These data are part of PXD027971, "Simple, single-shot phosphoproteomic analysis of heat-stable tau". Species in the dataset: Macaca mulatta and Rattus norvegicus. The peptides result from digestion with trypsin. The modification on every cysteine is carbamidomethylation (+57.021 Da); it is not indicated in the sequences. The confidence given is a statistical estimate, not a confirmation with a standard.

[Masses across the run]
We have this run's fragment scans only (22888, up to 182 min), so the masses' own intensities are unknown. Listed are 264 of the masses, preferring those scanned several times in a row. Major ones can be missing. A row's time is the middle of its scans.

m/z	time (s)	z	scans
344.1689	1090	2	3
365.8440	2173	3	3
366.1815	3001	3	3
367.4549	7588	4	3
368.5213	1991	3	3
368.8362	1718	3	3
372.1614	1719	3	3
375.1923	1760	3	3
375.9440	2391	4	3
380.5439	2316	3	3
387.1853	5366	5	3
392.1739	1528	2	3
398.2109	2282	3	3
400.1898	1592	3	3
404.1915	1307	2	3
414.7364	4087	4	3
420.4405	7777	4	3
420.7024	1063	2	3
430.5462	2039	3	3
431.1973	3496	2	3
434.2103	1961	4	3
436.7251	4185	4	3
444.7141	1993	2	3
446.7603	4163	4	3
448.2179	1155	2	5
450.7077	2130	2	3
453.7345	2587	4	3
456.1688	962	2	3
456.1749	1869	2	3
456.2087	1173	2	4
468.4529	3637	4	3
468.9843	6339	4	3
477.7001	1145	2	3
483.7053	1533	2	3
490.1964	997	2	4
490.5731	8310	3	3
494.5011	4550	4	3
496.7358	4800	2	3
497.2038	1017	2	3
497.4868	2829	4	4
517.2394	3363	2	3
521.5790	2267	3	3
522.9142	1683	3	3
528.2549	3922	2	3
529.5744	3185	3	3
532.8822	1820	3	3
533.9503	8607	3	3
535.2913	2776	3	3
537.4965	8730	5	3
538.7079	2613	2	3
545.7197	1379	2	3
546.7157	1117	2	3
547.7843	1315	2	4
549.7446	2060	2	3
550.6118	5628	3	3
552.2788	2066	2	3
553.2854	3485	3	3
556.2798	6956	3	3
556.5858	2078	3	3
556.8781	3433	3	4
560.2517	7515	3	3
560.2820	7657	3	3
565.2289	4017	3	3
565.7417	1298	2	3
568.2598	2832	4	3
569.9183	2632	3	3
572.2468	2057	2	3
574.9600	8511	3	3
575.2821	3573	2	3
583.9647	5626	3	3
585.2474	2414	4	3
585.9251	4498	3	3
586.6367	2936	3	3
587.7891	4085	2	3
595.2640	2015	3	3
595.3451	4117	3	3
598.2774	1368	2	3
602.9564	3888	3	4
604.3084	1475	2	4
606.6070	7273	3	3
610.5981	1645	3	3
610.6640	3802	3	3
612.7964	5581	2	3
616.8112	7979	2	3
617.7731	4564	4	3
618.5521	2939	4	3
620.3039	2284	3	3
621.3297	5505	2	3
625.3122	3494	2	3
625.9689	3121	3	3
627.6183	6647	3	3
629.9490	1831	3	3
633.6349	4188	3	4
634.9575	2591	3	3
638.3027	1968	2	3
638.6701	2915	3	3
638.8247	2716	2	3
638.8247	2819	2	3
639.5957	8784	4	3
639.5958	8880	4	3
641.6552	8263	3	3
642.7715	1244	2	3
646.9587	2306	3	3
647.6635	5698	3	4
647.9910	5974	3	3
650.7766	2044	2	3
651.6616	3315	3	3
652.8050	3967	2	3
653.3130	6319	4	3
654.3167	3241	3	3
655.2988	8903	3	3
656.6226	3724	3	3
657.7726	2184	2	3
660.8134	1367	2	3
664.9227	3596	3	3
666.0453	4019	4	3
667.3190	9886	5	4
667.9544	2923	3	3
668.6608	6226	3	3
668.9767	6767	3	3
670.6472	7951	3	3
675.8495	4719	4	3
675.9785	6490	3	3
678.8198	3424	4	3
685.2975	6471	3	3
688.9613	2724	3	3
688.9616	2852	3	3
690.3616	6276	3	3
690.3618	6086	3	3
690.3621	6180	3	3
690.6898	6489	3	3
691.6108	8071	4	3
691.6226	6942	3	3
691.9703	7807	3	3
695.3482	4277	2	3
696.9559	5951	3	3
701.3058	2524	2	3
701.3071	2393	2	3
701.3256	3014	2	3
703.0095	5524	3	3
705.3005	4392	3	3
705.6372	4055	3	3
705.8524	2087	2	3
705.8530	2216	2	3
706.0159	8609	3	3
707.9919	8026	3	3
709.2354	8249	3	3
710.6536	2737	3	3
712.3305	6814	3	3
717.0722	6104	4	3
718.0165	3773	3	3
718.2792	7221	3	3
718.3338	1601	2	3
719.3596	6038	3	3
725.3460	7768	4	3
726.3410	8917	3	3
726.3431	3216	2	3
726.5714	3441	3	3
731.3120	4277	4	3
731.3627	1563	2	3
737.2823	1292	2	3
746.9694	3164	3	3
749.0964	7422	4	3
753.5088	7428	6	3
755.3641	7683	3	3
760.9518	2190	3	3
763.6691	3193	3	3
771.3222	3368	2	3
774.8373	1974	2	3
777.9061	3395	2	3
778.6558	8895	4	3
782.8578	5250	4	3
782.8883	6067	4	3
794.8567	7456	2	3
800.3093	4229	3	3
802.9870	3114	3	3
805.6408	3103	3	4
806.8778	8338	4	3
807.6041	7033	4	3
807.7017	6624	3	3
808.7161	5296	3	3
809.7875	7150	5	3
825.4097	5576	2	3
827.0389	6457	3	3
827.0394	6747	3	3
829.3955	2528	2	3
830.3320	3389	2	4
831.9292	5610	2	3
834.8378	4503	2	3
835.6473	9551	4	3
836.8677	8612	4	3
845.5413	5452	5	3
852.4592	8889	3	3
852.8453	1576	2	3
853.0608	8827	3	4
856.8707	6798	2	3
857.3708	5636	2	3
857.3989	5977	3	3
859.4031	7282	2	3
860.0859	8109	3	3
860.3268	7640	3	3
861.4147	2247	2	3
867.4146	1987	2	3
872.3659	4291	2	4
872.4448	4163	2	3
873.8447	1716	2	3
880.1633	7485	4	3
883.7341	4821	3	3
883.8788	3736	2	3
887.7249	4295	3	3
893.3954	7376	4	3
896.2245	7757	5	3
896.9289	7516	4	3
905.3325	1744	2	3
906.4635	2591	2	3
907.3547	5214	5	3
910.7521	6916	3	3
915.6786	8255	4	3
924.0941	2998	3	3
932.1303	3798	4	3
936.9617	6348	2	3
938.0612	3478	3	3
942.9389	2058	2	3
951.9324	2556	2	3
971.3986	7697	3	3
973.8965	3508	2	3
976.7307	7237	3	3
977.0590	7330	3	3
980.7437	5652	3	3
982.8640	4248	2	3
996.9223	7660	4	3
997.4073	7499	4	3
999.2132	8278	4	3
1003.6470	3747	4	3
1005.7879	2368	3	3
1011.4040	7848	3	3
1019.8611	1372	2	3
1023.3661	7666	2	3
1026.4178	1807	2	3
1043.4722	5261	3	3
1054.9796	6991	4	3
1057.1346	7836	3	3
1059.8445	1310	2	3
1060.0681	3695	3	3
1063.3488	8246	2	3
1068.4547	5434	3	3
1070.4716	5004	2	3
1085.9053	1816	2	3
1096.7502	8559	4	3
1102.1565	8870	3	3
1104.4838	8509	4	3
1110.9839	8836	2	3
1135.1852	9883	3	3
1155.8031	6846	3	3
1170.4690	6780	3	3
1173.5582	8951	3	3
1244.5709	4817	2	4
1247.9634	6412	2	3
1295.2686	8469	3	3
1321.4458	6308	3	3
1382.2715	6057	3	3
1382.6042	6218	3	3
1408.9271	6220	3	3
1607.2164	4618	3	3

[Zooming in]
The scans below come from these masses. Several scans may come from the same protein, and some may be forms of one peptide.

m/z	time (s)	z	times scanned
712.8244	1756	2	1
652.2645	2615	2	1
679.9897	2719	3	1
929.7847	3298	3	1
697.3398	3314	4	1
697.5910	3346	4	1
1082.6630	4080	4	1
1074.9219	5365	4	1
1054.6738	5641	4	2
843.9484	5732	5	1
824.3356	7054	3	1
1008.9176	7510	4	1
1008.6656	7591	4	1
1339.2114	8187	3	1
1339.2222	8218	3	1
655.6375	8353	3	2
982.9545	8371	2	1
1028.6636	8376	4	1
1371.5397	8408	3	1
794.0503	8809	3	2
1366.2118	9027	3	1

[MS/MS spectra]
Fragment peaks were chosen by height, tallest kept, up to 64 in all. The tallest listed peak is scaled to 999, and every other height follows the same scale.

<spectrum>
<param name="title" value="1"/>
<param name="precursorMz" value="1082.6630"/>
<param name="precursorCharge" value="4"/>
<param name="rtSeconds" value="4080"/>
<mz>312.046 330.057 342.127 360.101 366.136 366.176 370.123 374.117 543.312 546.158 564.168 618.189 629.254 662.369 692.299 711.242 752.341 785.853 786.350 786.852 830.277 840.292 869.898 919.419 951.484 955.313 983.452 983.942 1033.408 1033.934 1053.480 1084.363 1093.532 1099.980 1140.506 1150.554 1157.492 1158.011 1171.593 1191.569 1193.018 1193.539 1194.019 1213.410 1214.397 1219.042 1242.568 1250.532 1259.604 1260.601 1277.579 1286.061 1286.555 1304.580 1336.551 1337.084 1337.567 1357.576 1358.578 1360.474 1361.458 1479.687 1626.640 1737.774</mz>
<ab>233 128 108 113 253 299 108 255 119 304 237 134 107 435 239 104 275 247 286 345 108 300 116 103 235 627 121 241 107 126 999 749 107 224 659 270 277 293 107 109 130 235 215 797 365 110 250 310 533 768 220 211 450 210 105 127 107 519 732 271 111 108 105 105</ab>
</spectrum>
Peptide matches: {"DLHDDDEDEEM[Oxidation]S[Phospho]ETADADSM[Oxidation]NIEESNQGSTAGDHLQHK": 0.80, "DLHDDDEDEEM[Oxidation]SET[Phospho]ADADSM[Oxidation]NIEESNQGSTAGDHLQHK": 0.10}
The doubt is over which residue is modified.
From: Protein phosphatase inhibitor 2 (Ppp1r2, P50411, Rattus norvegicus)
Fragment matches, taking the likeliest candidate: internal DDE 360.101, b3 366.176, internal EDE 374.117, y5 662.369, b14-H3PO4^2 830.277, b7 840.292, b8 955.313, b9 1084.363, y10 1093.532, y20^2 1099.980, y11 1150.554, y21^2 1157.492, y22^2 1193.018, b10 1213.410, y23^2 1250.532, y12-H2O 1260.601, y24^2 1286.061, y24^2+i 1286.555, y14 1479.687, y16 1737.774

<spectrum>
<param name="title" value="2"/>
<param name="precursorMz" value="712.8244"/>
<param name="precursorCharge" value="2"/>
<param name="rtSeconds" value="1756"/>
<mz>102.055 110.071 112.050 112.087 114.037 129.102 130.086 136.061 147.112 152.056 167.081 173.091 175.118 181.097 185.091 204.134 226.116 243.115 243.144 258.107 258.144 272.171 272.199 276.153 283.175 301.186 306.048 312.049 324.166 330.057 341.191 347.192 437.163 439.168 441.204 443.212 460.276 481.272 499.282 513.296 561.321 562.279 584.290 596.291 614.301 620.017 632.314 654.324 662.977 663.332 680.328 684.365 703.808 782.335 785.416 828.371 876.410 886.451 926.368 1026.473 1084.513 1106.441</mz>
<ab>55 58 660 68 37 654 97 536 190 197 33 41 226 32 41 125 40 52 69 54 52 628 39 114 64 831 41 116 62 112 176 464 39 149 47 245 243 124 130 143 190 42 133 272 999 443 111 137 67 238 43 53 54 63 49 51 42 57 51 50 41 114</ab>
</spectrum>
Peptide matches: {"KNS[Phospho]ETGSAAPTPGK": 0.90, "KNSET[Phospho]GSAAPTPGK": 0.05}
The doubt is over which residue is modified.
From: Src homology 2 domain containing E (She, A0A8I5Y6C5, Rattus norvegicus)
Fragment matches, taking the likeliest candidate: imm E 102.055, y1-H2O 129.102, y1-NH3 130.086, y1 147.112, y2 204.134, b2-NH3 226.116, b2 243.144, y3-H2O 283.175, y3 301.186, b4-H3PO4 441.204, y5-H2O 481.272, y5 499.282, b12-H3PO4^2 562.279, p-H2O^2 703.808, y9 785.416, b9-H3PO4 828.371, y10 886.451, b9 926.368, b11-H3PO4 1026.473, y12-H3PO4 1084.513, b11-H2O 1106.441

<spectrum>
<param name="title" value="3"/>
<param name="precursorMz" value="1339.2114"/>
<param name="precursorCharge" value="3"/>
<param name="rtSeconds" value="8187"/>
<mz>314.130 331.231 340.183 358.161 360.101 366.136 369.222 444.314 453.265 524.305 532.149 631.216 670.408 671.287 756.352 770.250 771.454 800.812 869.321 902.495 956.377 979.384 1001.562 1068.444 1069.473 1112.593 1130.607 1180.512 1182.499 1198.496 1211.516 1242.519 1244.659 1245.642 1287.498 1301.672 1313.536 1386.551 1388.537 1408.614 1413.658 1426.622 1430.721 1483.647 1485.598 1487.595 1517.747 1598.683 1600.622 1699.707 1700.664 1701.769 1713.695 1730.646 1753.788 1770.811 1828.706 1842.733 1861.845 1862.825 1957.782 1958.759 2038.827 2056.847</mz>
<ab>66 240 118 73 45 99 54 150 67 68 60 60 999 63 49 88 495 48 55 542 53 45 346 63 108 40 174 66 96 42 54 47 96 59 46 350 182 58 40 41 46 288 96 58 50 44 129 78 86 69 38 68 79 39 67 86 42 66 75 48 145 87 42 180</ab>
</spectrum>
Peptide matches: {"IDEPDTPYHNMIGDDEDVCS[Phospho]DSEGNEVMTPEILAK": 0.85, "another sequence or form": 0.15}
From: Protein phosphatase inhibitor 2 (Ppp1r2, P50411, Rattus norvegicus)
Fragment matches: y3 331.231, internal PEI 340.183, b3 358.161, internal DDE 360.101, y4 444.314, internal PEIL 453.265, internal PEILA 524.305, y6 670.408, b6 671.287, y7 771.454, y8 902.495, b17^2 979.384, y9 1001.562, b9 1068.444, y10-H2O 1112.593, y10 1130.607, b10 1182.499, y11 1244.659, y12 1301.672, b11 1313.536, b12-H2O 1408.614, b12 1426.622, y13 1430.721, b13 1483.647, y14 1517.747, b14 1598.683, y16-H3PO4 1701.769, b15 1713.695, b16 1842.733, y17-H3PO4 1861.845, b17 1957.782, b18-H2O 2038.827, b18 2056.847

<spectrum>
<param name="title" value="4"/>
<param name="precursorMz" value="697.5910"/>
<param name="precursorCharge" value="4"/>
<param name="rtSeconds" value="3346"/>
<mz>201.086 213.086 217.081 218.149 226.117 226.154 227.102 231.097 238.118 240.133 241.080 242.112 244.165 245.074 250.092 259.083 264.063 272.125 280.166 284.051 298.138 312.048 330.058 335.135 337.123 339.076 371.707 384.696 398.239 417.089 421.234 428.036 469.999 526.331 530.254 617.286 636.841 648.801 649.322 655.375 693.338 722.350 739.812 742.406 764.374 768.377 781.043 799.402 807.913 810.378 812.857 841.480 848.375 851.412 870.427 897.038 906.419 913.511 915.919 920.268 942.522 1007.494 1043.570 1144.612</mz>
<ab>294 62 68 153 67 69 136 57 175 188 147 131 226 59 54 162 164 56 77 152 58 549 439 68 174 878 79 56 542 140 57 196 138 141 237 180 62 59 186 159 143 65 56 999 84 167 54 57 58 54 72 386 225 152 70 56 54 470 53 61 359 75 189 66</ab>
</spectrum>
Peptide matches: {"EGS[Phospho]PLHKQASGPSSAGATTTVSEKPGPK via the M+1 peak": 0.70, "EGSPLHKQAS[Phospho]GPSSAGATTTVSEKPGPK via the M+1 peak": 0.15, "another sequence or form": 0.15}
The doubt is over which residue is modified.
From: CAP-Gly domain-containing linker protein 2 (Clip2, O55156, Rattus norvegicus)
Fragment matches, taking the likeliest candidate: y2-H2O 226.154, internal SGP 242.112, y2 244.165, internal PSS 272.125, y7^2 371.707, y4 398.239, y5 526.331, y13^2 636.841, y6 655.375, y7 742.406, y17-NH3^2 799.402, y17^2 807.913, b17-H2O^2 812.857, y8 841.480, y9 942.522, y10 1043.570, y11 1144.612

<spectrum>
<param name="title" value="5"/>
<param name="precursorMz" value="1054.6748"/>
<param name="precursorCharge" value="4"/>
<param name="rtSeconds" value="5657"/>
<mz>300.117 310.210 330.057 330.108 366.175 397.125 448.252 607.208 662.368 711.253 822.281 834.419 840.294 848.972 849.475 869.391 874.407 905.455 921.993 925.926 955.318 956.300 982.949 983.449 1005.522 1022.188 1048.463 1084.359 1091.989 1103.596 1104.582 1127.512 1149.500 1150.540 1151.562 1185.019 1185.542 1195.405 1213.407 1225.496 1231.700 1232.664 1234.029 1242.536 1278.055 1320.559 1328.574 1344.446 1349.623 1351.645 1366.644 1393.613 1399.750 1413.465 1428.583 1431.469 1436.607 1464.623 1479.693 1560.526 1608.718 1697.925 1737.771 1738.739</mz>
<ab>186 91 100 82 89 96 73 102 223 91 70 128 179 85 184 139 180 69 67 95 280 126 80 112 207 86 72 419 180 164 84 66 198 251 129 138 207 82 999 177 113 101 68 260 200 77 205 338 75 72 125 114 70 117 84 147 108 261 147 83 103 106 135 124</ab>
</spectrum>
Peptide matches: {"DLHDDDEDEEMSETADADSMNIEESNQGSTAGDHLQHK": 0.99}
From: Protein phosphatase inhibitor 2 (Ppp1r2, P50411, Rattus norvegicus)
Fragment matches: b3 366.175, b10^2 607.208, y5 662.368, b6 711.253, b7-H2O 822.281, y7 834.419, b7 840.294, y16^2 869.391, y8 905.455, y17^2 925.926, b8 955.318, y18^2 982.949, y18^2+i 983.449, y19^2 1048.463, b9 1084.359, y20^2 1091.989, y21^2 1149.500, y11 1150.540, y22^2 1185.019, b10-H2O 1195.405, b10 1213.407, y23-NH3^2 1234.029, y23^2 1242.536, y24^2 1278.055, y25^2 1328.574, b11 1344.446, b12-H2O 1413.465, b12 1431.469, y27^2 1436.607, y14 1479.693, b13 1560.526, y15 1608.718, y16 1737.771

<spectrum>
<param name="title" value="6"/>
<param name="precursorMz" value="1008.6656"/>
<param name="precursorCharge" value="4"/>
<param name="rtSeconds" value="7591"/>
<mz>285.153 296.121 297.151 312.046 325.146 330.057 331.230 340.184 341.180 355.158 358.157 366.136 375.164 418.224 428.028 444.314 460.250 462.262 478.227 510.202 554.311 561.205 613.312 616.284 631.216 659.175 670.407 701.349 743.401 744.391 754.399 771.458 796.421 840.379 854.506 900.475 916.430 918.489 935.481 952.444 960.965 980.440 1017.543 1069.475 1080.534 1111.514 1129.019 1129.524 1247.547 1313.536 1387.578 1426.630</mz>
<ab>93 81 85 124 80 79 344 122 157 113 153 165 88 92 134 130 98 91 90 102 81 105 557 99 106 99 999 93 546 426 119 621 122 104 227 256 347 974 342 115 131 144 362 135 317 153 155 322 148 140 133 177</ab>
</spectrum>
Peptide matches: {"IDEPDTPYHNMIGDDEDVCSDS[Phospho]EGNEVM[Oxidation]TPEILAK": 0.30, "IDEPDTPYHNMIGDDEDVCS[Phospho]DSEGNEVM[Oxidation]TPEILAK": 0.25, "another sequence or form": 0.45}
The doubt is over which residue is modified.
From: Protein phosphatase inhibitor 2 (Ppp1r2, P50411, Rattus norvegicus), if the peptide is right
Fragment matches, taking the likeliest candidate: y3 331.230, internal PEI 340.184, b3 358.157, y4 444.314, y6 670.407, y7 771.458, y8-H2O 900.475, y8 918.489, y9 1017.543, b11 1313.536, b12 1426.630

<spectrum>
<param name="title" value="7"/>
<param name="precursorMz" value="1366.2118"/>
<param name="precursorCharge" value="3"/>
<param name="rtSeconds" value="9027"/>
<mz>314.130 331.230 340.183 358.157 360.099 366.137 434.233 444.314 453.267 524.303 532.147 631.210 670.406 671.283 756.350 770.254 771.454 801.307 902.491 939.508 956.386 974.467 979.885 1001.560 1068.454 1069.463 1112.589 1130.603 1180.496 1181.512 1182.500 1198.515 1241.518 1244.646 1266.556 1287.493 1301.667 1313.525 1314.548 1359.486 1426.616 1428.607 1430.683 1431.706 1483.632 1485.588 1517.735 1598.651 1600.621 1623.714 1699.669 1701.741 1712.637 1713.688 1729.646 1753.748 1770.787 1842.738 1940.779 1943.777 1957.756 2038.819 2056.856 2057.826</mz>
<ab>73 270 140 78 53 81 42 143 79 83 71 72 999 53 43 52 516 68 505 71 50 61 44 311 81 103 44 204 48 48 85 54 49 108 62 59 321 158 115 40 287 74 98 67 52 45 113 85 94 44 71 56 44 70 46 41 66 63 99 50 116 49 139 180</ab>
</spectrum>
Peptide matches: {"IDEPDTPYHNMIGDDEDVCS[Phospho]DS[Phospho]EGNEVMTPEILAK via the M+1 peak": 0.99}
From: Protein phosphatase inhibitor 2 (Ppp1r2, P50411, Rattus norvegicus)
Fragment matches: internal PDT 314.130, y3 331.230, internal PEI 340.183, b3 358.157, internal DDE 360.099, y4 444.314, internal PEIL 453.267, internal PEILA 524.303, y6 670.406, b6 671.283, y7 771.454, y8 902.491, y9 1001.560, b9 1068.454, b9+i 1069.463, y10-H2O 1112.589, y10 1130.603, b10 1182.500, y11 1244.646, y12 1301.667, b11 1313.525, b12 1426.616, b13 1483.632, b14 1598.651, b15 1713.688, b16 1842.738, b17 1957.756, b18-H2O 2038.819

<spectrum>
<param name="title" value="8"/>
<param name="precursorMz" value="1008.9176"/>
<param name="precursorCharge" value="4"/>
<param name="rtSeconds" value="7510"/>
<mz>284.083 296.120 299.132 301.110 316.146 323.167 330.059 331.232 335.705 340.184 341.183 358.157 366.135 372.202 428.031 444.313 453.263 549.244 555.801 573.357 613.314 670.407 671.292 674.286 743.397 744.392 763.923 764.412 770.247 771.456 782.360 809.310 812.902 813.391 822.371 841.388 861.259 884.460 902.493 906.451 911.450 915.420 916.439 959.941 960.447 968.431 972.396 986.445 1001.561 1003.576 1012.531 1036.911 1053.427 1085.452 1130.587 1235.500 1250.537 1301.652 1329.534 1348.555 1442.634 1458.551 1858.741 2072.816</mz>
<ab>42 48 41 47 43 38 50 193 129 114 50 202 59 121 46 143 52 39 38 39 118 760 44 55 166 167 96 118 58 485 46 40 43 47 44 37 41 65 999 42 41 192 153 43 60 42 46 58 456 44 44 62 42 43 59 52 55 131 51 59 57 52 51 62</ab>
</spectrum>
Peptide matches: {"IDEPDTPYHNM[Oxidation]IGDDEDVCSDS[Phospho]EGNEVMTPEILAK via the M+1 peak": 0.40, "IDEPDTPYHNM[Oxidation]IGDDEDVCS[Phospho]DSEGNEVMTPEILAK via the M+1 peak": 0.40, "IDEPDTP[Oxidation]YHNMIGDDEDVCS[Phospho]DSEGNEVMTPEILAK via the M+1 peak": 0.05}
The doubt is over which residue is modified.
From: Protein phosphatase inhibitor 2 (Ppp1r2, P50411, Rattus norvegicus)
Fragment matches, taking the likeliest candidate: internal EGN 301.110, y3 331.232, y6^2 335.705, internal PEI 340.184, b3 358.157, y4 444.313, internal PEIL 453.263, y5 573.357, y6 670.407, b6 671.292, y7 771.456, y8 902.493, y9 1001.561, b18^2 1036.911, y10 1130.587, y12 1301.652, b11 1329.534, b12 1442.634, b16 1858.741, b18 2072.816

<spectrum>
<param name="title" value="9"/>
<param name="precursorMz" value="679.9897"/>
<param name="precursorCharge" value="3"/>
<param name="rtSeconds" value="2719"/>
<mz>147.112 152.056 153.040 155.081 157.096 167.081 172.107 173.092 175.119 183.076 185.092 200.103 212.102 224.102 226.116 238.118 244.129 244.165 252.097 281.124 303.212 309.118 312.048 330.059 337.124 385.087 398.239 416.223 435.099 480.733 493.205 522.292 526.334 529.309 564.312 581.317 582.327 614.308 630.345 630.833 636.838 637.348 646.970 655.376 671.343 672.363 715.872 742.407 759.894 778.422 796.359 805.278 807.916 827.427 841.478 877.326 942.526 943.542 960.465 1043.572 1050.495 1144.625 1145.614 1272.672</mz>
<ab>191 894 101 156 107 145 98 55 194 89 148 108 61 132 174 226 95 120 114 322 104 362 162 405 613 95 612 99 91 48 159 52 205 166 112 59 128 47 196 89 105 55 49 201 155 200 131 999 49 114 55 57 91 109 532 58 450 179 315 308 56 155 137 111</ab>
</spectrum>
Peptide matches: {"QAS[Phospho]GPSSAGATTTVSEKPGPK": 0.85, "QASGPS[Phospho]SAGATTTVSEKPGPK": 0.10}
The doubt is over which residue is modified.
From: CAP-Gly domain-containing linker protein 2 (Clip2, O55156, Rattus norvegicus)
Fragment matches, taking the likeliest candidate: y1 147.112, internal GP 155.081, internal PS-CO 157.096, internal PS-H2O 167.081, a2 172.107, internal AT 173.092, b2-NH3 183.076, internal PS 185.092, b2 200.103, y2 244.165, y4 398.239, y10^2 522.292, y5 526.334, y13^2 636.838, y6 655.376, y14^2 672.363, y15^2 715.872, y7 742.407, b10-H3PO4 796.359, b9-H2O 805.278, y17^2 807.916, y18-H2O^2 827.427, y8 841.478, y9 942.526, y10 1043.572, y11 1144.625, y13 1272.672

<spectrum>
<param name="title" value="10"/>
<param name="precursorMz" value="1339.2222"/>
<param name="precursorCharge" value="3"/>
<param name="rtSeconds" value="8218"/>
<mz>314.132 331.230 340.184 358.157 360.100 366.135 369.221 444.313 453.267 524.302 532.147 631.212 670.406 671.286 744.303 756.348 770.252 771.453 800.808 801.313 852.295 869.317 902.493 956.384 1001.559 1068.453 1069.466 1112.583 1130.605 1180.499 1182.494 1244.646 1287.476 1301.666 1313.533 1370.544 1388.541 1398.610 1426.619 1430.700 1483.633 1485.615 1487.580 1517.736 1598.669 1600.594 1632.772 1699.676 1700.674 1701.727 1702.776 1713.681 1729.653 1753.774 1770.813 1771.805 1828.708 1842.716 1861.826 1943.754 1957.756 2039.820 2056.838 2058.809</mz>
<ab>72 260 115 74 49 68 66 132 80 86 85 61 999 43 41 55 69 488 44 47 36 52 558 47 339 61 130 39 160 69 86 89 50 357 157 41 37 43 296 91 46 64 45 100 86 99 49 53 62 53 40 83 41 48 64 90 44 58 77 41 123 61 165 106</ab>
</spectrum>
Same precursor as scan 3. Shared peaks include that scan's y7, y8, y9, y10, y11, y12, y13 and y14.
Peptide matches: {"IDEPDTPYHNMIGDDEDVCS[Phospho]DSEGNEVMTPEILAK": 0.98}
From: Protein phosphatase inhibitor 2 (Ppp1r2, P50411, Rattus norvegicus)
Fragment matches: internal PDT 314.132, y3 331.230, internal PEI 340.184, b3 358.157, internal DDE 360.100, y4 444.313, internal PEIL 453.267, internal PEILA 524.302, y6 670.406, b6 671.286, y7 771.453, y8 902.493, y9 1001.559, b9 1068.453, y10-H2O 1112.583, y10 1130.605, b10 1182.494, y11 1244.646, y12 1301.666, b11 1313.533, b12 1426.619, y13 1430.700, b13 1483.633, y14 1517.736, b14 1598.669, y15 1632.772, b15 1713.681, b16 1842.716, y17-H3PO4 1861.826, b17 1957.756, b18 2056.838

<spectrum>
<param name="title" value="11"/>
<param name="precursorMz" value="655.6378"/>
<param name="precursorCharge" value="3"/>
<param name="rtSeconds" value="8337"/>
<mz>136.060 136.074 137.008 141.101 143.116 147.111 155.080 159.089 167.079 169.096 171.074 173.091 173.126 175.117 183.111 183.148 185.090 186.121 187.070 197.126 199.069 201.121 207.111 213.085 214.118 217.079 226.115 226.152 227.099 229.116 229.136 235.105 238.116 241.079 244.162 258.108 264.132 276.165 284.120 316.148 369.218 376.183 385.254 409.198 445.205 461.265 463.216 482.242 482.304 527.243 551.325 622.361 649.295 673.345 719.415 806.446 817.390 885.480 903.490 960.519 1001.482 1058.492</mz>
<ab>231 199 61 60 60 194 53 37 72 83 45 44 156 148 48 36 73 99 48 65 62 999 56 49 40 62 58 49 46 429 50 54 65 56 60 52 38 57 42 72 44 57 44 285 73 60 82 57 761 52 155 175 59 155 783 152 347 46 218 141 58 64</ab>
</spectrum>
Peptide matches: {"DLFSLDSEGPSPAS[Phospho]PPLR": 0.99}
From: PAXIP1-associated glutamate-rich protein 1 (Pagr1, Q5M865, Rattus norvegicus)
Fragment matches: internal PA-CO 141.101, internal GP 155.080, internal PS-H2O 167.079, internal PA 169.096, y1 175.117, internal PS 185.090, internal EG 187.070, internal SE-H2O 199.069, a2 201.121, internal FS-CO 207.111, internal SE 217.079, b2 229.116, internal FS 235.105, y5-H3PO4^2 276.165, internal EGP 284.120, y5-H2O^2 316.148, b3 376.183, y3 385.254, y7^2 409.198, b4-H2O 445.205, b4 463.216, y4 482.304, y5-H3PO4 551.325, y6-H3PO4 622.361, y5 649.295, y7-H3PO4 719.415, y8-H3PO4 806.446, y7 817.390, y9-H3PO4 903.490, y10-H3PO4 960.519, y9 1001.482, y10 1058.492

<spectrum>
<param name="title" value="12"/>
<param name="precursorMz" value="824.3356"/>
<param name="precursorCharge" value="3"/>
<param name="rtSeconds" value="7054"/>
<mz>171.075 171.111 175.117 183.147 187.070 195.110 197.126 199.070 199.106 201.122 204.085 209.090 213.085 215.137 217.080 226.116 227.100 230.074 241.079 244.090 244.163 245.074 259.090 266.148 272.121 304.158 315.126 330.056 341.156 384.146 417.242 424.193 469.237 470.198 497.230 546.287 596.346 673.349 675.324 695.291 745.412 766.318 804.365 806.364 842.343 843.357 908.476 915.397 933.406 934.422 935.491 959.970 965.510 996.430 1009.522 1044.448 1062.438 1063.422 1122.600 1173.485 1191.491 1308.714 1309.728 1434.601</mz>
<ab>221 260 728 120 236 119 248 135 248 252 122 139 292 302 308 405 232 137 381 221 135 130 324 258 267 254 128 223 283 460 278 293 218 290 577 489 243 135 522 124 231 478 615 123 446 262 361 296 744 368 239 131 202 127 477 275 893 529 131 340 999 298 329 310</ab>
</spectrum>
Peptide matches: {"ADQS[Phospho]ISEEPGWEEEEEELER": 0.75, "ADQSIS[Phospho]EEPGWEEEEEELER": 0.15}
The doubt is over which residue is modified.
From: BSD domain containing 1 (Bsdc1, A0A8I6AS17, Rattus norvegicus)
Fragment matches, taking the likeliest candidate: y1 175.117, b2 187.070, internal SE-H2O 199.070, internal EP-CO 199.106, internal IS 201.122, internal EP-H2O 209.090, internal SE 217.080, internal EP 227.100, internal EE-H2O 241.079, internal DQ 244.090, internal EE 259.090, y2 304.158, b3 315.126, internal PGW 341.156, b4-H3PO4 384.146, y3 417.242, internal EPGW 470.198, b5-H3PO4 497.230, y4 546.287, y5 675.324, y12^2 766.318, y6 804.365, b8-H3PO4 842.343, y7-H2O 915.397, y7 933.406, y8-H2O 1044.448, y8 1062.438, y9-H2O 1173.485, y9 1191.491, y11 1434.601

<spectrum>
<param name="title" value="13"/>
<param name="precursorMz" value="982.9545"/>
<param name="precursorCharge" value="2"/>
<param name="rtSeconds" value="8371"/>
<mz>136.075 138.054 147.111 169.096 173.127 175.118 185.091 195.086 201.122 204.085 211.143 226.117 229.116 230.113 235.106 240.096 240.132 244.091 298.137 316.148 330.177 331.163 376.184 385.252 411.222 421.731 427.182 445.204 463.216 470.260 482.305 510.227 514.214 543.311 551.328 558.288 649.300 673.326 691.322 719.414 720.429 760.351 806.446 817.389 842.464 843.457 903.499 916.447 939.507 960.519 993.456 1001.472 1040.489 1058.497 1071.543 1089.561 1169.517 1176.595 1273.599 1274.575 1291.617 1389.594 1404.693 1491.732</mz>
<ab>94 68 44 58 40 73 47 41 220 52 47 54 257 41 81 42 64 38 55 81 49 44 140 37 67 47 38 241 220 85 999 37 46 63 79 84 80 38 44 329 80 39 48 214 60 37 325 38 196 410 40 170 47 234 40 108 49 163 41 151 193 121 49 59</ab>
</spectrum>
Same neutral mass as scan 11, at another charge. Recurring here: scan 11's b4, y1, y3, y4, y5, y7, y9 and y10.
Peptide matches: {"DLFSLDSEGPSPAS[Phospho]PPLR": 0.99}
From: PAXIP1-associated glutamate-rich protein 1 (Pagr1, Q5M865, Rattus norvegicus)
Fragment matches: internal PA 169.096, y1 175.118, internal PS 185.091, a2 201.122, internal PL 211.143, b2 229.116, internal FS 235.106, internal SLD-H2O 298.137, internal SLD 316.148, b3 376.184, y3 385.252, b4-H2O 445.204, b4 463.216, y4 482.305, y5-H3PO4 551.328, b5-H2O 558.288, y5 649.300, b6 691.322, y7-H3PO4 719.414, b7-H2O 760.351, y8-H3PO4 806.446, y7 817.389, y9-H3PO4 903.499, y10-H3PO4 960.519, y9 1001.472, y10-H2O 1040.489, y10 1058.497, y11-H3PO4 1089.561, y11-H2O 1169.517, y12-H3PO4 1176.595, y12 1274.575, y13-H3PO4 1291.617, y13 1389.594, y14-H3PO4 1404.693, y15-H3PO4 1491.732

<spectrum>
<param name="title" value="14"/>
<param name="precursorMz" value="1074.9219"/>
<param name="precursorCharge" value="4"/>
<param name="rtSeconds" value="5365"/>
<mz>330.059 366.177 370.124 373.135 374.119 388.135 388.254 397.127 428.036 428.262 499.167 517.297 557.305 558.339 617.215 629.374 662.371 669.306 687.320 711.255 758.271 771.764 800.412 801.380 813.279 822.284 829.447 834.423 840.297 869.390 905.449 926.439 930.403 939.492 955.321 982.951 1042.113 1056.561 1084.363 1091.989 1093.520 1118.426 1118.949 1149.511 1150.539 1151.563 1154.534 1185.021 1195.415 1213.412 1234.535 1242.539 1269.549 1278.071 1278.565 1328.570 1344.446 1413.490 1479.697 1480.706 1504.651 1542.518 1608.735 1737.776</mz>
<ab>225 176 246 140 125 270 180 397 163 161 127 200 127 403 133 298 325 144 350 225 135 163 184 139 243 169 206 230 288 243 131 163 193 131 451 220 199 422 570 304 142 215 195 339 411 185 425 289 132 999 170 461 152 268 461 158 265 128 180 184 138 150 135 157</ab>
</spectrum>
Peptide matches: {"DLHDDDEDEEMS[Phospho]ETADADSMNIEESNQGSTAGDHLQHK via the M+1 peak": 0.95}
From: Protein phosphatase inhibitor 2 (Ppp1r2, P50411, Rattus norvegicus)
Fragment matches: b3 366.177, internal ADAD 373.135, internal EDE 374.119, y5 662.371, b6 711.255, b13-H3PO4^2 771.764, b7-H2O 822.284, y7 834.423, b7 840.297, y16^2 869.390, y8 905.449, b8 955.321, y18^2 982.951, b9 1084.363, y20^2 1091.989, y10 1093.520, y21^2 1149.511, y11 1150.539, y22^2 1185.021, b10-H2O 1195.415, b10 1213.412, y23^2 1242.539, y24-NH3^2 1269.549, y24^2 1278.071, y24^2+i 1278.565, y25^2 1328.570, b11 1344.446, b12-H3PO4 1413.490, y14 1479.697, y14+i 1480.706, b13-H3PO4 1542.518, y15 1608.735, y16 1737.776

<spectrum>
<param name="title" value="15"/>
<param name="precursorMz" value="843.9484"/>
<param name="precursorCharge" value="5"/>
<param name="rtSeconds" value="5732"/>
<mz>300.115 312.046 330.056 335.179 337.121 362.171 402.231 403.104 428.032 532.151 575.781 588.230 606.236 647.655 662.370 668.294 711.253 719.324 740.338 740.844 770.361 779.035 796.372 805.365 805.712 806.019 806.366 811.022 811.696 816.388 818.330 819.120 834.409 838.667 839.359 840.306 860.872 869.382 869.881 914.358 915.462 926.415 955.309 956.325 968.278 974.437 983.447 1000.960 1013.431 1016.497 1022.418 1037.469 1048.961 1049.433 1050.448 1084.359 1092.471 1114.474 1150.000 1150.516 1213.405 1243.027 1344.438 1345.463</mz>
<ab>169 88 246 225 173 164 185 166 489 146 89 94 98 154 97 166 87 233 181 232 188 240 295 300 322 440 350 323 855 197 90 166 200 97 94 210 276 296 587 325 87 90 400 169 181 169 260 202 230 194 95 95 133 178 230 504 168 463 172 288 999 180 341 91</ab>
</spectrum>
The same neutral mass as scan 5, in a different charge state. Shared peaks include scan 5's b7, b8, b9, b10, b11, y5, y7 and y16^2.
Peptide matches: {"DLHDDDEDEEMSETADADSMNIEESNQGSTAGDHLQHK": 0.90}
From: Protein phosphatase inhibitor 2 (Ppp1r2, P50411, Rattus norvegicus)
Fragment matches: y11^2 575.781, y5 662.370, b6 711.253, y14^2 740.338, y14^2+i 740.844, y15-NH3^2 796.372, y7-H2O 816.388, y7 834.409, b7 840.306, y16-NH3^2 860.872, y16^2 869.382, y16^2+i 869.881, b8 955.309, y18-NH3^2 974.437, b9 1084.359, b10 1213.405, b11 1344.438

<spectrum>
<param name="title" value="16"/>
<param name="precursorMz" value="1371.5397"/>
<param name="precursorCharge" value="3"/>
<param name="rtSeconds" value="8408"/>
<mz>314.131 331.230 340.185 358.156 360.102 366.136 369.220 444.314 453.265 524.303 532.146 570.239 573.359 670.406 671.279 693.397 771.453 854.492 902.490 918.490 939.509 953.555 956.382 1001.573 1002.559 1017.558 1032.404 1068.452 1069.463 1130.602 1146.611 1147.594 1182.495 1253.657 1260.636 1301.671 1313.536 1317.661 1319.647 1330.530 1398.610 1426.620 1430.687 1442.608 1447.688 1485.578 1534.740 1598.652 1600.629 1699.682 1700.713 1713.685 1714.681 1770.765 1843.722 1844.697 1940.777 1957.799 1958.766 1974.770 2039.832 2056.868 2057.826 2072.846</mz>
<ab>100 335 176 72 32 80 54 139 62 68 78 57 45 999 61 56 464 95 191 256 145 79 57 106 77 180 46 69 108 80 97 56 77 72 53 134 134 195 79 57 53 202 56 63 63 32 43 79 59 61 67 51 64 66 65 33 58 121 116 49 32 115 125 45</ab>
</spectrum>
Peptide matches: {"IDEPDTPYHNMIGDDEDVCS[Phospho]DS[Phospho]EGNEVM[Oxidation]TPEILAK via the M+1 peak": 0.98}
From: Protein phosphatase inhibitor 2 (Ppp1r2, P50411, Rattus norvegicus)
Fragment matches: internal PDT 314.131, y3 331.230, internal PEI 340.185, b3 358.156, internal DDE 360.102, y4 444.314, internal PEIL 453.265, internal PEILA 524.303, b5 570.239, y5 573.359, y6 670.406, b6 671.279, y7 771.453, y8-CH4SO 854.492, y8 918.490, y9-CH4SO 953.555, y9 1017.558, b9 1068.452, b9+i 1069.463, y10 1146.611, b10 1182.495, y12-CH4SO 1253.657, y11 1260.636, b11 1313.536, y12 1317.661, b12 1426.620, b14 1598.652, b15 1713.685, b15+i 1714.681, y17-H3PO4 1957.799, y18-H3PO4 2056.868

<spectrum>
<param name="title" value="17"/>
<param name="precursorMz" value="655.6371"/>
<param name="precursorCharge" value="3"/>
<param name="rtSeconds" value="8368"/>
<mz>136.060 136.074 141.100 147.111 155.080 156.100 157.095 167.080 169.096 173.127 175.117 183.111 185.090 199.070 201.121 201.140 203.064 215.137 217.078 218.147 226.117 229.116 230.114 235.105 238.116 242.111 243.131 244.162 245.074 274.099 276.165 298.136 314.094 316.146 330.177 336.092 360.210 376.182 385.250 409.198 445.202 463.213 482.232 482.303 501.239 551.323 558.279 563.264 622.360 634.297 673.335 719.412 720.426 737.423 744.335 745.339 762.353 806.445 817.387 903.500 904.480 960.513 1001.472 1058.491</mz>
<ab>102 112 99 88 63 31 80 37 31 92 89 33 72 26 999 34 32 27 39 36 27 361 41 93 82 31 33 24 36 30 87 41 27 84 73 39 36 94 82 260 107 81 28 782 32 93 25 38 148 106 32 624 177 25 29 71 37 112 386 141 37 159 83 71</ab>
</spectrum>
The same precursor as scan 11. Recurring here: scan 11's b4, y1, y3, y4, y7, y7^2, y9 and y10.
Peptide matches: {"DLFSLDSEGPSPAS[Phospho]PPLR": 0.99}
From: PAXIP1-associated glutamate-rich protein 1 (Pagr1, Q5M865, Rattus norvegicus)
Fragment matches: internal PA-CO 141.100, internal GP 155.080, internal PS-CO 157.095, internal PS-H2O 167.080, internal PA 169.096, y1 175.117, internal PS 185.090, internal SE-H2O 199.070, a2 201.121, internal DS 203.064, internal SE 217.078, b2 229.116, internal FS 235.105, internal GPS 242.111, internal SEG 274.099, y5-H3PO4^2 276.165, y5-H2O^2 316.146, internal PAS[Phospho] 336.092, y7-H3PO4^2 360.210, b3 376.182, y3 385.250, y7^2 409.198, b4-H2O 445.202, b4 463.213, y4 482.303, y9^2 501.239, y5-H3PO4 551.323, y6-H3PO4 622.360, y7-H3PO4 719.412, y8-H3PO4 806.445, y7 817.387, y9-H3PO4 903.500, y10-H3PO4 960.513, y9 1001.472, y10 1058.491

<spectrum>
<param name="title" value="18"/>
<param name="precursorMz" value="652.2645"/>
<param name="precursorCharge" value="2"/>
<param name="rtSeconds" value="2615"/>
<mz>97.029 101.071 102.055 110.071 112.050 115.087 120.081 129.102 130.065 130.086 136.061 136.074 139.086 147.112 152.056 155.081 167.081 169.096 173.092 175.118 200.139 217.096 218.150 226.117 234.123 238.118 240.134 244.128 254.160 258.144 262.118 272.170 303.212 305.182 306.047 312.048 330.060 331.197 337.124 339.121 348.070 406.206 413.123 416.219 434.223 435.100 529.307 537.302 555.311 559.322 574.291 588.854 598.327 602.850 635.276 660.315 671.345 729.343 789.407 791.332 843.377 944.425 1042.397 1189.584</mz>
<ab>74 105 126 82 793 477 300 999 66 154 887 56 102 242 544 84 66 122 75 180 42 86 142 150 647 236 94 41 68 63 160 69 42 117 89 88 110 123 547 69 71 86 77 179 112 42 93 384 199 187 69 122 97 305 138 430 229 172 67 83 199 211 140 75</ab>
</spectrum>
Peptide matches: {"NFTNS[Phospho]PEESAK": 0.98}
From: Protein IMPACT (Impact, Q5GFD9, Rattus norvegicus)
Fragment matches: imm E 102.055, imm F 120.081, y1-H2O 129.102, y1-NH3 130.086, y1 147.112, y2-H2O 200.139, y2 218.150, a2 234.123, b2 262.118, y3 305.182, y4-H2O 416.219, y4 434.223, y6 660.315, y7-H3PO4 729.343, y8-H3PO4 843.377, y9-H3PO4 944.425, y9 1042.397

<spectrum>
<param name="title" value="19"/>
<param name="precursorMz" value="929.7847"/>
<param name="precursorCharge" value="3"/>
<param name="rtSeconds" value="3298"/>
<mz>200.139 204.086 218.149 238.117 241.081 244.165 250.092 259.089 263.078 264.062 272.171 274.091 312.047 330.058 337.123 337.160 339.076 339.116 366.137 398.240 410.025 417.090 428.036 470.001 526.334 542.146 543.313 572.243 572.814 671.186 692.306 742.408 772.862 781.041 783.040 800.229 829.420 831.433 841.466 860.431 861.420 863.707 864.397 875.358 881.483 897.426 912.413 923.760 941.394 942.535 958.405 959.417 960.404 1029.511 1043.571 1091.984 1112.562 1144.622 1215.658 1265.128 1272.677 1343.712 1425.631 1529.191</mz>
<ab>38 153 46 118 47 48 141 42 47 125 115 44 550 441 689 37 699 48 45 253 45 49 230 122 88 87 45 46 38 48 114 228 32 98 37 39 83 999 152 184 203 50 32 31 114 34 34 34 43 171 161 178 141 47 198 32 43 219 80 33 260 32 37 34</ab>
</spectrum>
Peptide matches: {"EGS[Phospho]PLHKQASGPSSAGATTTVSEKPGPK via the M+1 peak": 0.55, "EGSPLHKQAS[Phospho]GPSSAGATTTVSEKPGPK via the M+1 peak": 0.15, "EGSPLHKQASGPSS[Phospho]AGATTTVSEKPGPK via the M+1 peak": 0.05, "EGSPLHKQASGPS[Phospho]SAGATTTVSEKPGPK via the M+1 peak": 0.05, "another sequence or form": 0.20}
The doubt is over which residue is modified.
From: CAP-Gly domain-containing linker protein 2 (Clip2, O55156, Rattus norvegicus)
Fragment matches, taking the likeliest candidate: y2 244.165, y4 398.240, y5 526.334, y11^2 572.814, y7 742.408, y10 1043.571, y11 1144.622, y12 1215.658, y13 1272.677, y14 1343.712

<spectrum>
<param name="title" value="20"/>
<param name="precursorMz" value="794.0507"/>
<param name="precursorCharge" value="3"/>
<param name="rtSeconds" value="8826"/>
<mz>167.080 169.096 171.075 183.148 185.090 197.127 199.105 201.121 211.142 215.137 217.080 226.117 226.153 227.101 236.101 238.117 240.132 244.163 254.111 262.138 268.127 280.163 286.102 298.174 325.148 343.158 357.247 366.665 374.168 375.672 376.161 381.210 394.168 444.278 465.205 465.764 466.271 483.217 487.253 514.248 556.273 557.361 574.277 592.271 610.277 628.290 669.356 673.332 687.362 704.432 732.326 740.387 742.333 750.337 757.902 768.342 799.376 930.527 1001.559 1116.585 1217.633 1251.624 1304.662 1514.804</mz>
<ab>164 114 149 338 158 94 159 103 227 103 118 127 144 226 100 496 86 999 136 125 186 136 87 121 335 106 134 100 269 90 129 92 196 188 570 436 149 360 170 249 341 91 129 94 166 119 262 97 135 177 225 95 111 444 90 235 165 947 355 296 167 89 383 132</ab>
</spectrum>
Peptide matches: {"SAPSS[Phospho]APSTPLSTDAPEFLSIPK": 0.35, "SAPSSAPST[Phospho]PLSTDAPEFLSIPK": 0.30, "SAPSSAPS[Phospho]TPLSTDAPEFLSIPK": 0.20, "S[Phospho]APSSAPSTPLSTDAPEFLSIPK": 0.10}
The doubt is over which residue is modified.
From: Phosphatidylinositol transfer protein, cytoplasmic 1 (Pitpnc1, A0A8I6A182, Rattus norvegicus)
Fragment matches, taking the likeliest candidate: internal PS-H2O 167.080, internal AP 169.096, internal PL-CO 183.148, internal PS 185.090, internal TP 199.105, internal LS 201.121, internal PL 211.142, internal TD 217.080, y2-H2O 226.153, internal PE 227.101, b3-H2O 238.117, y2 244.163, internal PLS-H2O 280.163, internal PLS 298.174, b4-H2O 325.148, b4 343.158, y3 357.247, internal PEF 374.168, y4 444.278, y8^2 465.764, b6-H3PO4 483.217, internal PEFL 487.253, internal PLSTD 514.248, y5 557.361, internal PEFLSI 687.362, y6 704.432, y14^2 757.902, b9-H3PO4 768.342, y8 930.527, y9 1001.559, y10 1116.585, y11 1217.633, y12 1304.662, y14 1514.804

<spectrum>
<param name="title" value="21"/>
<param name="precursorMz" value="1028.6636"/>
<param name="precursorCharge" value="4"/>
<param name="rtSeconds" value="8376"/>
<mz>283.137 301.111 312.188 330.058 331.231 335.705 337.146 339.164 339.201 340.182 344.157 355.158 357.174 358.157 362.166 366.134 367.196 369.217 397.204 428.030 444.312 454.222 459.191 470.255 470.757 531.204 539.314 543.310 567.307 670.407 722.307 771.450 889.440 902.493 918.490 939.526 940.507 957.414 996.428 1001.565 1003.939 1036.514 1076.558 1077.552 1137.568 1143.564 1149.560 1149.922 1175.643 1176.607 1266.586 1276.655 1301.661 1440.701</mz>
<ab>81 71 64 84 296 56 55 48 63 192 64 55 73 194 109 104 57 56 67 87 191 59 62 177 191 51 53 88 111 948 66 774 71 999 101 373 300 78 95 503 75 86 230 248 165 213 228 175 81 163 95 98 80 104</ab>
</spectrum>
Peptide matches: {"IDEPDT[Phospho]PYHNM[Oxidation]IGDDEDVCSDS[Phospho]EGNEVMTPEILAK": 0.20, "IDEPDT[Phospho]PYHNM[Oxidation]IGDDEDVCS[Phospho]DSEGNEVMTPEILAK": 0.20, "IDEPDT[Phospho]PY[Phospho]HNM[Oxidation]IGDDEDVCSDSEGNEVMTPEILAK": 0.05, "IDEPDTPYHNM[Oxidation]IGDDEDVCS[Phospho]DS[Phospho]EGNEVMTPEILAK": 0.05, "another sequence or form": 0.50}
The doubt is over which residue is modified.
From: Protein phosphatase inhibitor 2 (Ppp1r2, P50411, Rattus norvegicus), if the peptide is right
Fragment matches, taking the likeliest candidate: internal EGN 301.111, y3 331.231, y6^2 335.705, internal PEI 340.182, b3 358.157, y4 444.312, y6 670.407, y7 771.450, y8 902.493, y9 1001.565, y12 1301.661

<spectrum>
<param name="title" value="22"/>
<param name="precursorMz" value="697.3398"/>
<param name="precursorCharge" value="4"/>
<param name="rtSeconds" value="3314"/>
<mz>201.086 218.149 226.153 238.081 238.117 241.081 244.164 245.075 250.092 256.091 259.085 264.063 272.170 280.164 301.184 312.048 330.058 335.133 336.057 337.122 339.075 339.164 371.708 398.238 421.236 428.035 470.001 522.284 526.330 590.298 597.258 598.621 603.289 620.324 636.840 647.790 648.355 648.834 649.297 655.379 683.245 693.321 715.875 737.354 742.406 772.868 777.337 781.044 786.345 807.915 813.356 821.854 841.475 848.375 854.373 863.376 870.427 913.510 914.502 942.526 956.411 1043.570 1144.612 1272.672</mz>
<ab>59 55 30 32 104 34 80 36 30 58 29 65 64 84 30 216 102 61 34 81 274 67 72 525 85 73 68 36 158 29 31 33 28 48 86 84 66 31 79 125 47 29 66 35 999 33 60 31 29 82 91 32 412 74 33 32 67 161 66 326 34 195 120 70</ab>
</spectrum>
Compared with scan 9, the neutral mass is about 748.38 Da heavier. The peaks in common include that scan's y9, y10, y10^2, y11, y13, y13^2, y15^2 and y17^2.
Peptide matches: {"EGS[Phospho]PLHKQASGPSSAGATTTVSEKPGPK": 0.90, "EGSPLHKQAS[Phospho]GPSSAGATTTVSEKPGPK": 0.05}
The doubt is over which residue is modified.
From: CAP-Gly domain-containing linker protein 2 (Clip2, O55156, Rattus norvegicus)
Fragment matches, taking the likeliest candidate: y2-H2O 226.153, y2 244.164, b3-H3PO4 256.091, y3 301.184, b3-H2O 336.057, y7^2 371.708, y4 398.238, y8^2 421.236, y10^2 522.284, y5 526.330, b6-H3PO4 603.289, y13^2 636.840, b20^3 649.297, y6 655.379, b6-H2O 683.245, y15^2 715.875, b16-H3PO4^2 737.354, y7 742.406, b17-H3PO4^2 772.868, b16-H2O^2 777.337, b16^2 786.345, y17^2 807.915, b17-NH3^2 813.356, b17^2 821.854, y8 841.475, b18-H2O^2 863.376, y9 942.526, y10 1043.570, y11 1144.612, y13 1272.672

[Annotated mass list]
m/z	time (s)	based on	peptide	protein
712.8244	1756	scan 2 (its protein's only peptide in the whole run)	KNS[Phospho]ETGSAAPTPGK (site uncertain)	She (rests on one peptide)
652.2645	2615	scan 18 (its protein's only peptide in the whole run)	NFTNS[Phospho]PEESAK	Impact (rests on one peptide)
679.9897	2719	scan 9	QAS[Phospho]GPSSAGATTTVSEKPGPK (site uncertain)	Clip2
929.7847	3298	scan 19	EGS[Phospho]PLHKQASGPSSAGATTTVSEKPGPK via the M+1 peak (site uncertain)	Clip2
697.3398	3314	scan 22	EGS[Phospho]PLHKQASGPSSAGATTTVSEKPGPK (site uncertain)	Clip2
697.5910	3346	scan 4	EGS[Phospho]PLHKQASGPSSAGATTTVSEKPGPK via the M+1 peak (site uncertain)	Clip2
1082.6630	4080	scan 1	DLHDDDEDEEM[Oxidation]S[Phospho]ETADADSM[Oxidation]NIEESNQGSTAGDHLQHK (site uncertain)	Ppp1r2
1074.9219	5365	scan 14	DLHDDDEDEEMS[Phospho]ETADADSMNIEESNQGSTAGDHLQHK via the M+1 peak	Ppp1r2
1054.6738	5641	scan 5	DLHDDDEDEEMSETADADSMNIEESNQGSTAGDHLQHK	Ppp1r2
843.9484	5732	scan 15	DLHDDDEDEEMSETADADSMNIEESNQGSTAGDHLQHK	Ppp1r2
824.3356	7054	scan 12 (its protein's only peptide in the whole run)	ADQS[Phospho]ISEEPGWEEEEEELER (site uncertain)	Bsdc1 (rests on one peptide)
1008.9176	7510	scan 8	IDEPDTPYHNM[Oxidation]IGDDEDVCSDS[Phospho]EGNEVMTPEILAK via the M+1 peak (site uncertain)	Ppp1r2
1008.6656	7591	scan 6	IDEPDTPYHNMIGDDEDVCSDS[Phospho]EGNEVM[Oxidation]TPEILAK (only a guess)	Ppp1r2, if the peptide is right
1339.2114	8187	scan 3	IDEPDTPYHNMIGDDEDVCS[Phospho]DSEGNEVMTPEILAK	Ppp1r2
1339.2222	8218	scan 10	IDEPDTPYHNMIGDDEDVCS[Phospho]DSEGNEVMTPEILAK	Ppp1r2
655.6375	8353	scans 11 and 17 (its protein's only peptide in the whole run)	DLFSLDSEGPSPAS[Phospho]PPLR	Pagr1 (rests on one peptide)
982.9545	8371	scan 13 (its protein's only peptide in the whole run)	DLFSLDSEGPSPAS[Phospho]PPLR	Pagr1 (rests on one peptide)
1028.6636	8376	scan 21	IDEPDT[Phospho]PYHNM[Oxidation]IGDDEDVCSDS[Phospho]EGNEVMTPEILAK (only a guess)	Ppp1r2, if the peptide is right
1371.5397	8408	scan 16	IDEPDTPYHNMIGDDEDVCS[Phospho]DS[Phospho]EGNEVM[Oxidation]TPEILAK via the M+1 peak	Ppp1r2
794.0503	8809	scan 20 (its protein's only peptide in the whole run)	SAPSS[Phospho]APSTPLSTDAPEFLSIPK (site uncertain)	Pitpnc1 (rests on one peptide)
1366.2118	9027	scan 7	IDEPDTPYHNMIGDDEDVCS[Phospho]DS[Phospho]EGNEVMTPEILAK via the M+1 peak	Ppp1r2

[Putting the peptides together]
- Scans 1, 3, 5, 7, 8, 10, 14, 15 and 16: 2 peptides of Protein phosphatase inhibitor 2 (Ppp1r2, P50411, Rattus norvegicus). These scans cover residues 68-102 and 164-201 of its 205 residues. Scans 6 and 21 may belong here too.
- Scans 4, 9, 19 and 22: 2 peptides of CAP-Gly domain-containing linker protein 2 (Clip2, O55156, Rattus norvegicus). These scans cover residues 41-68 of its 1046 residues.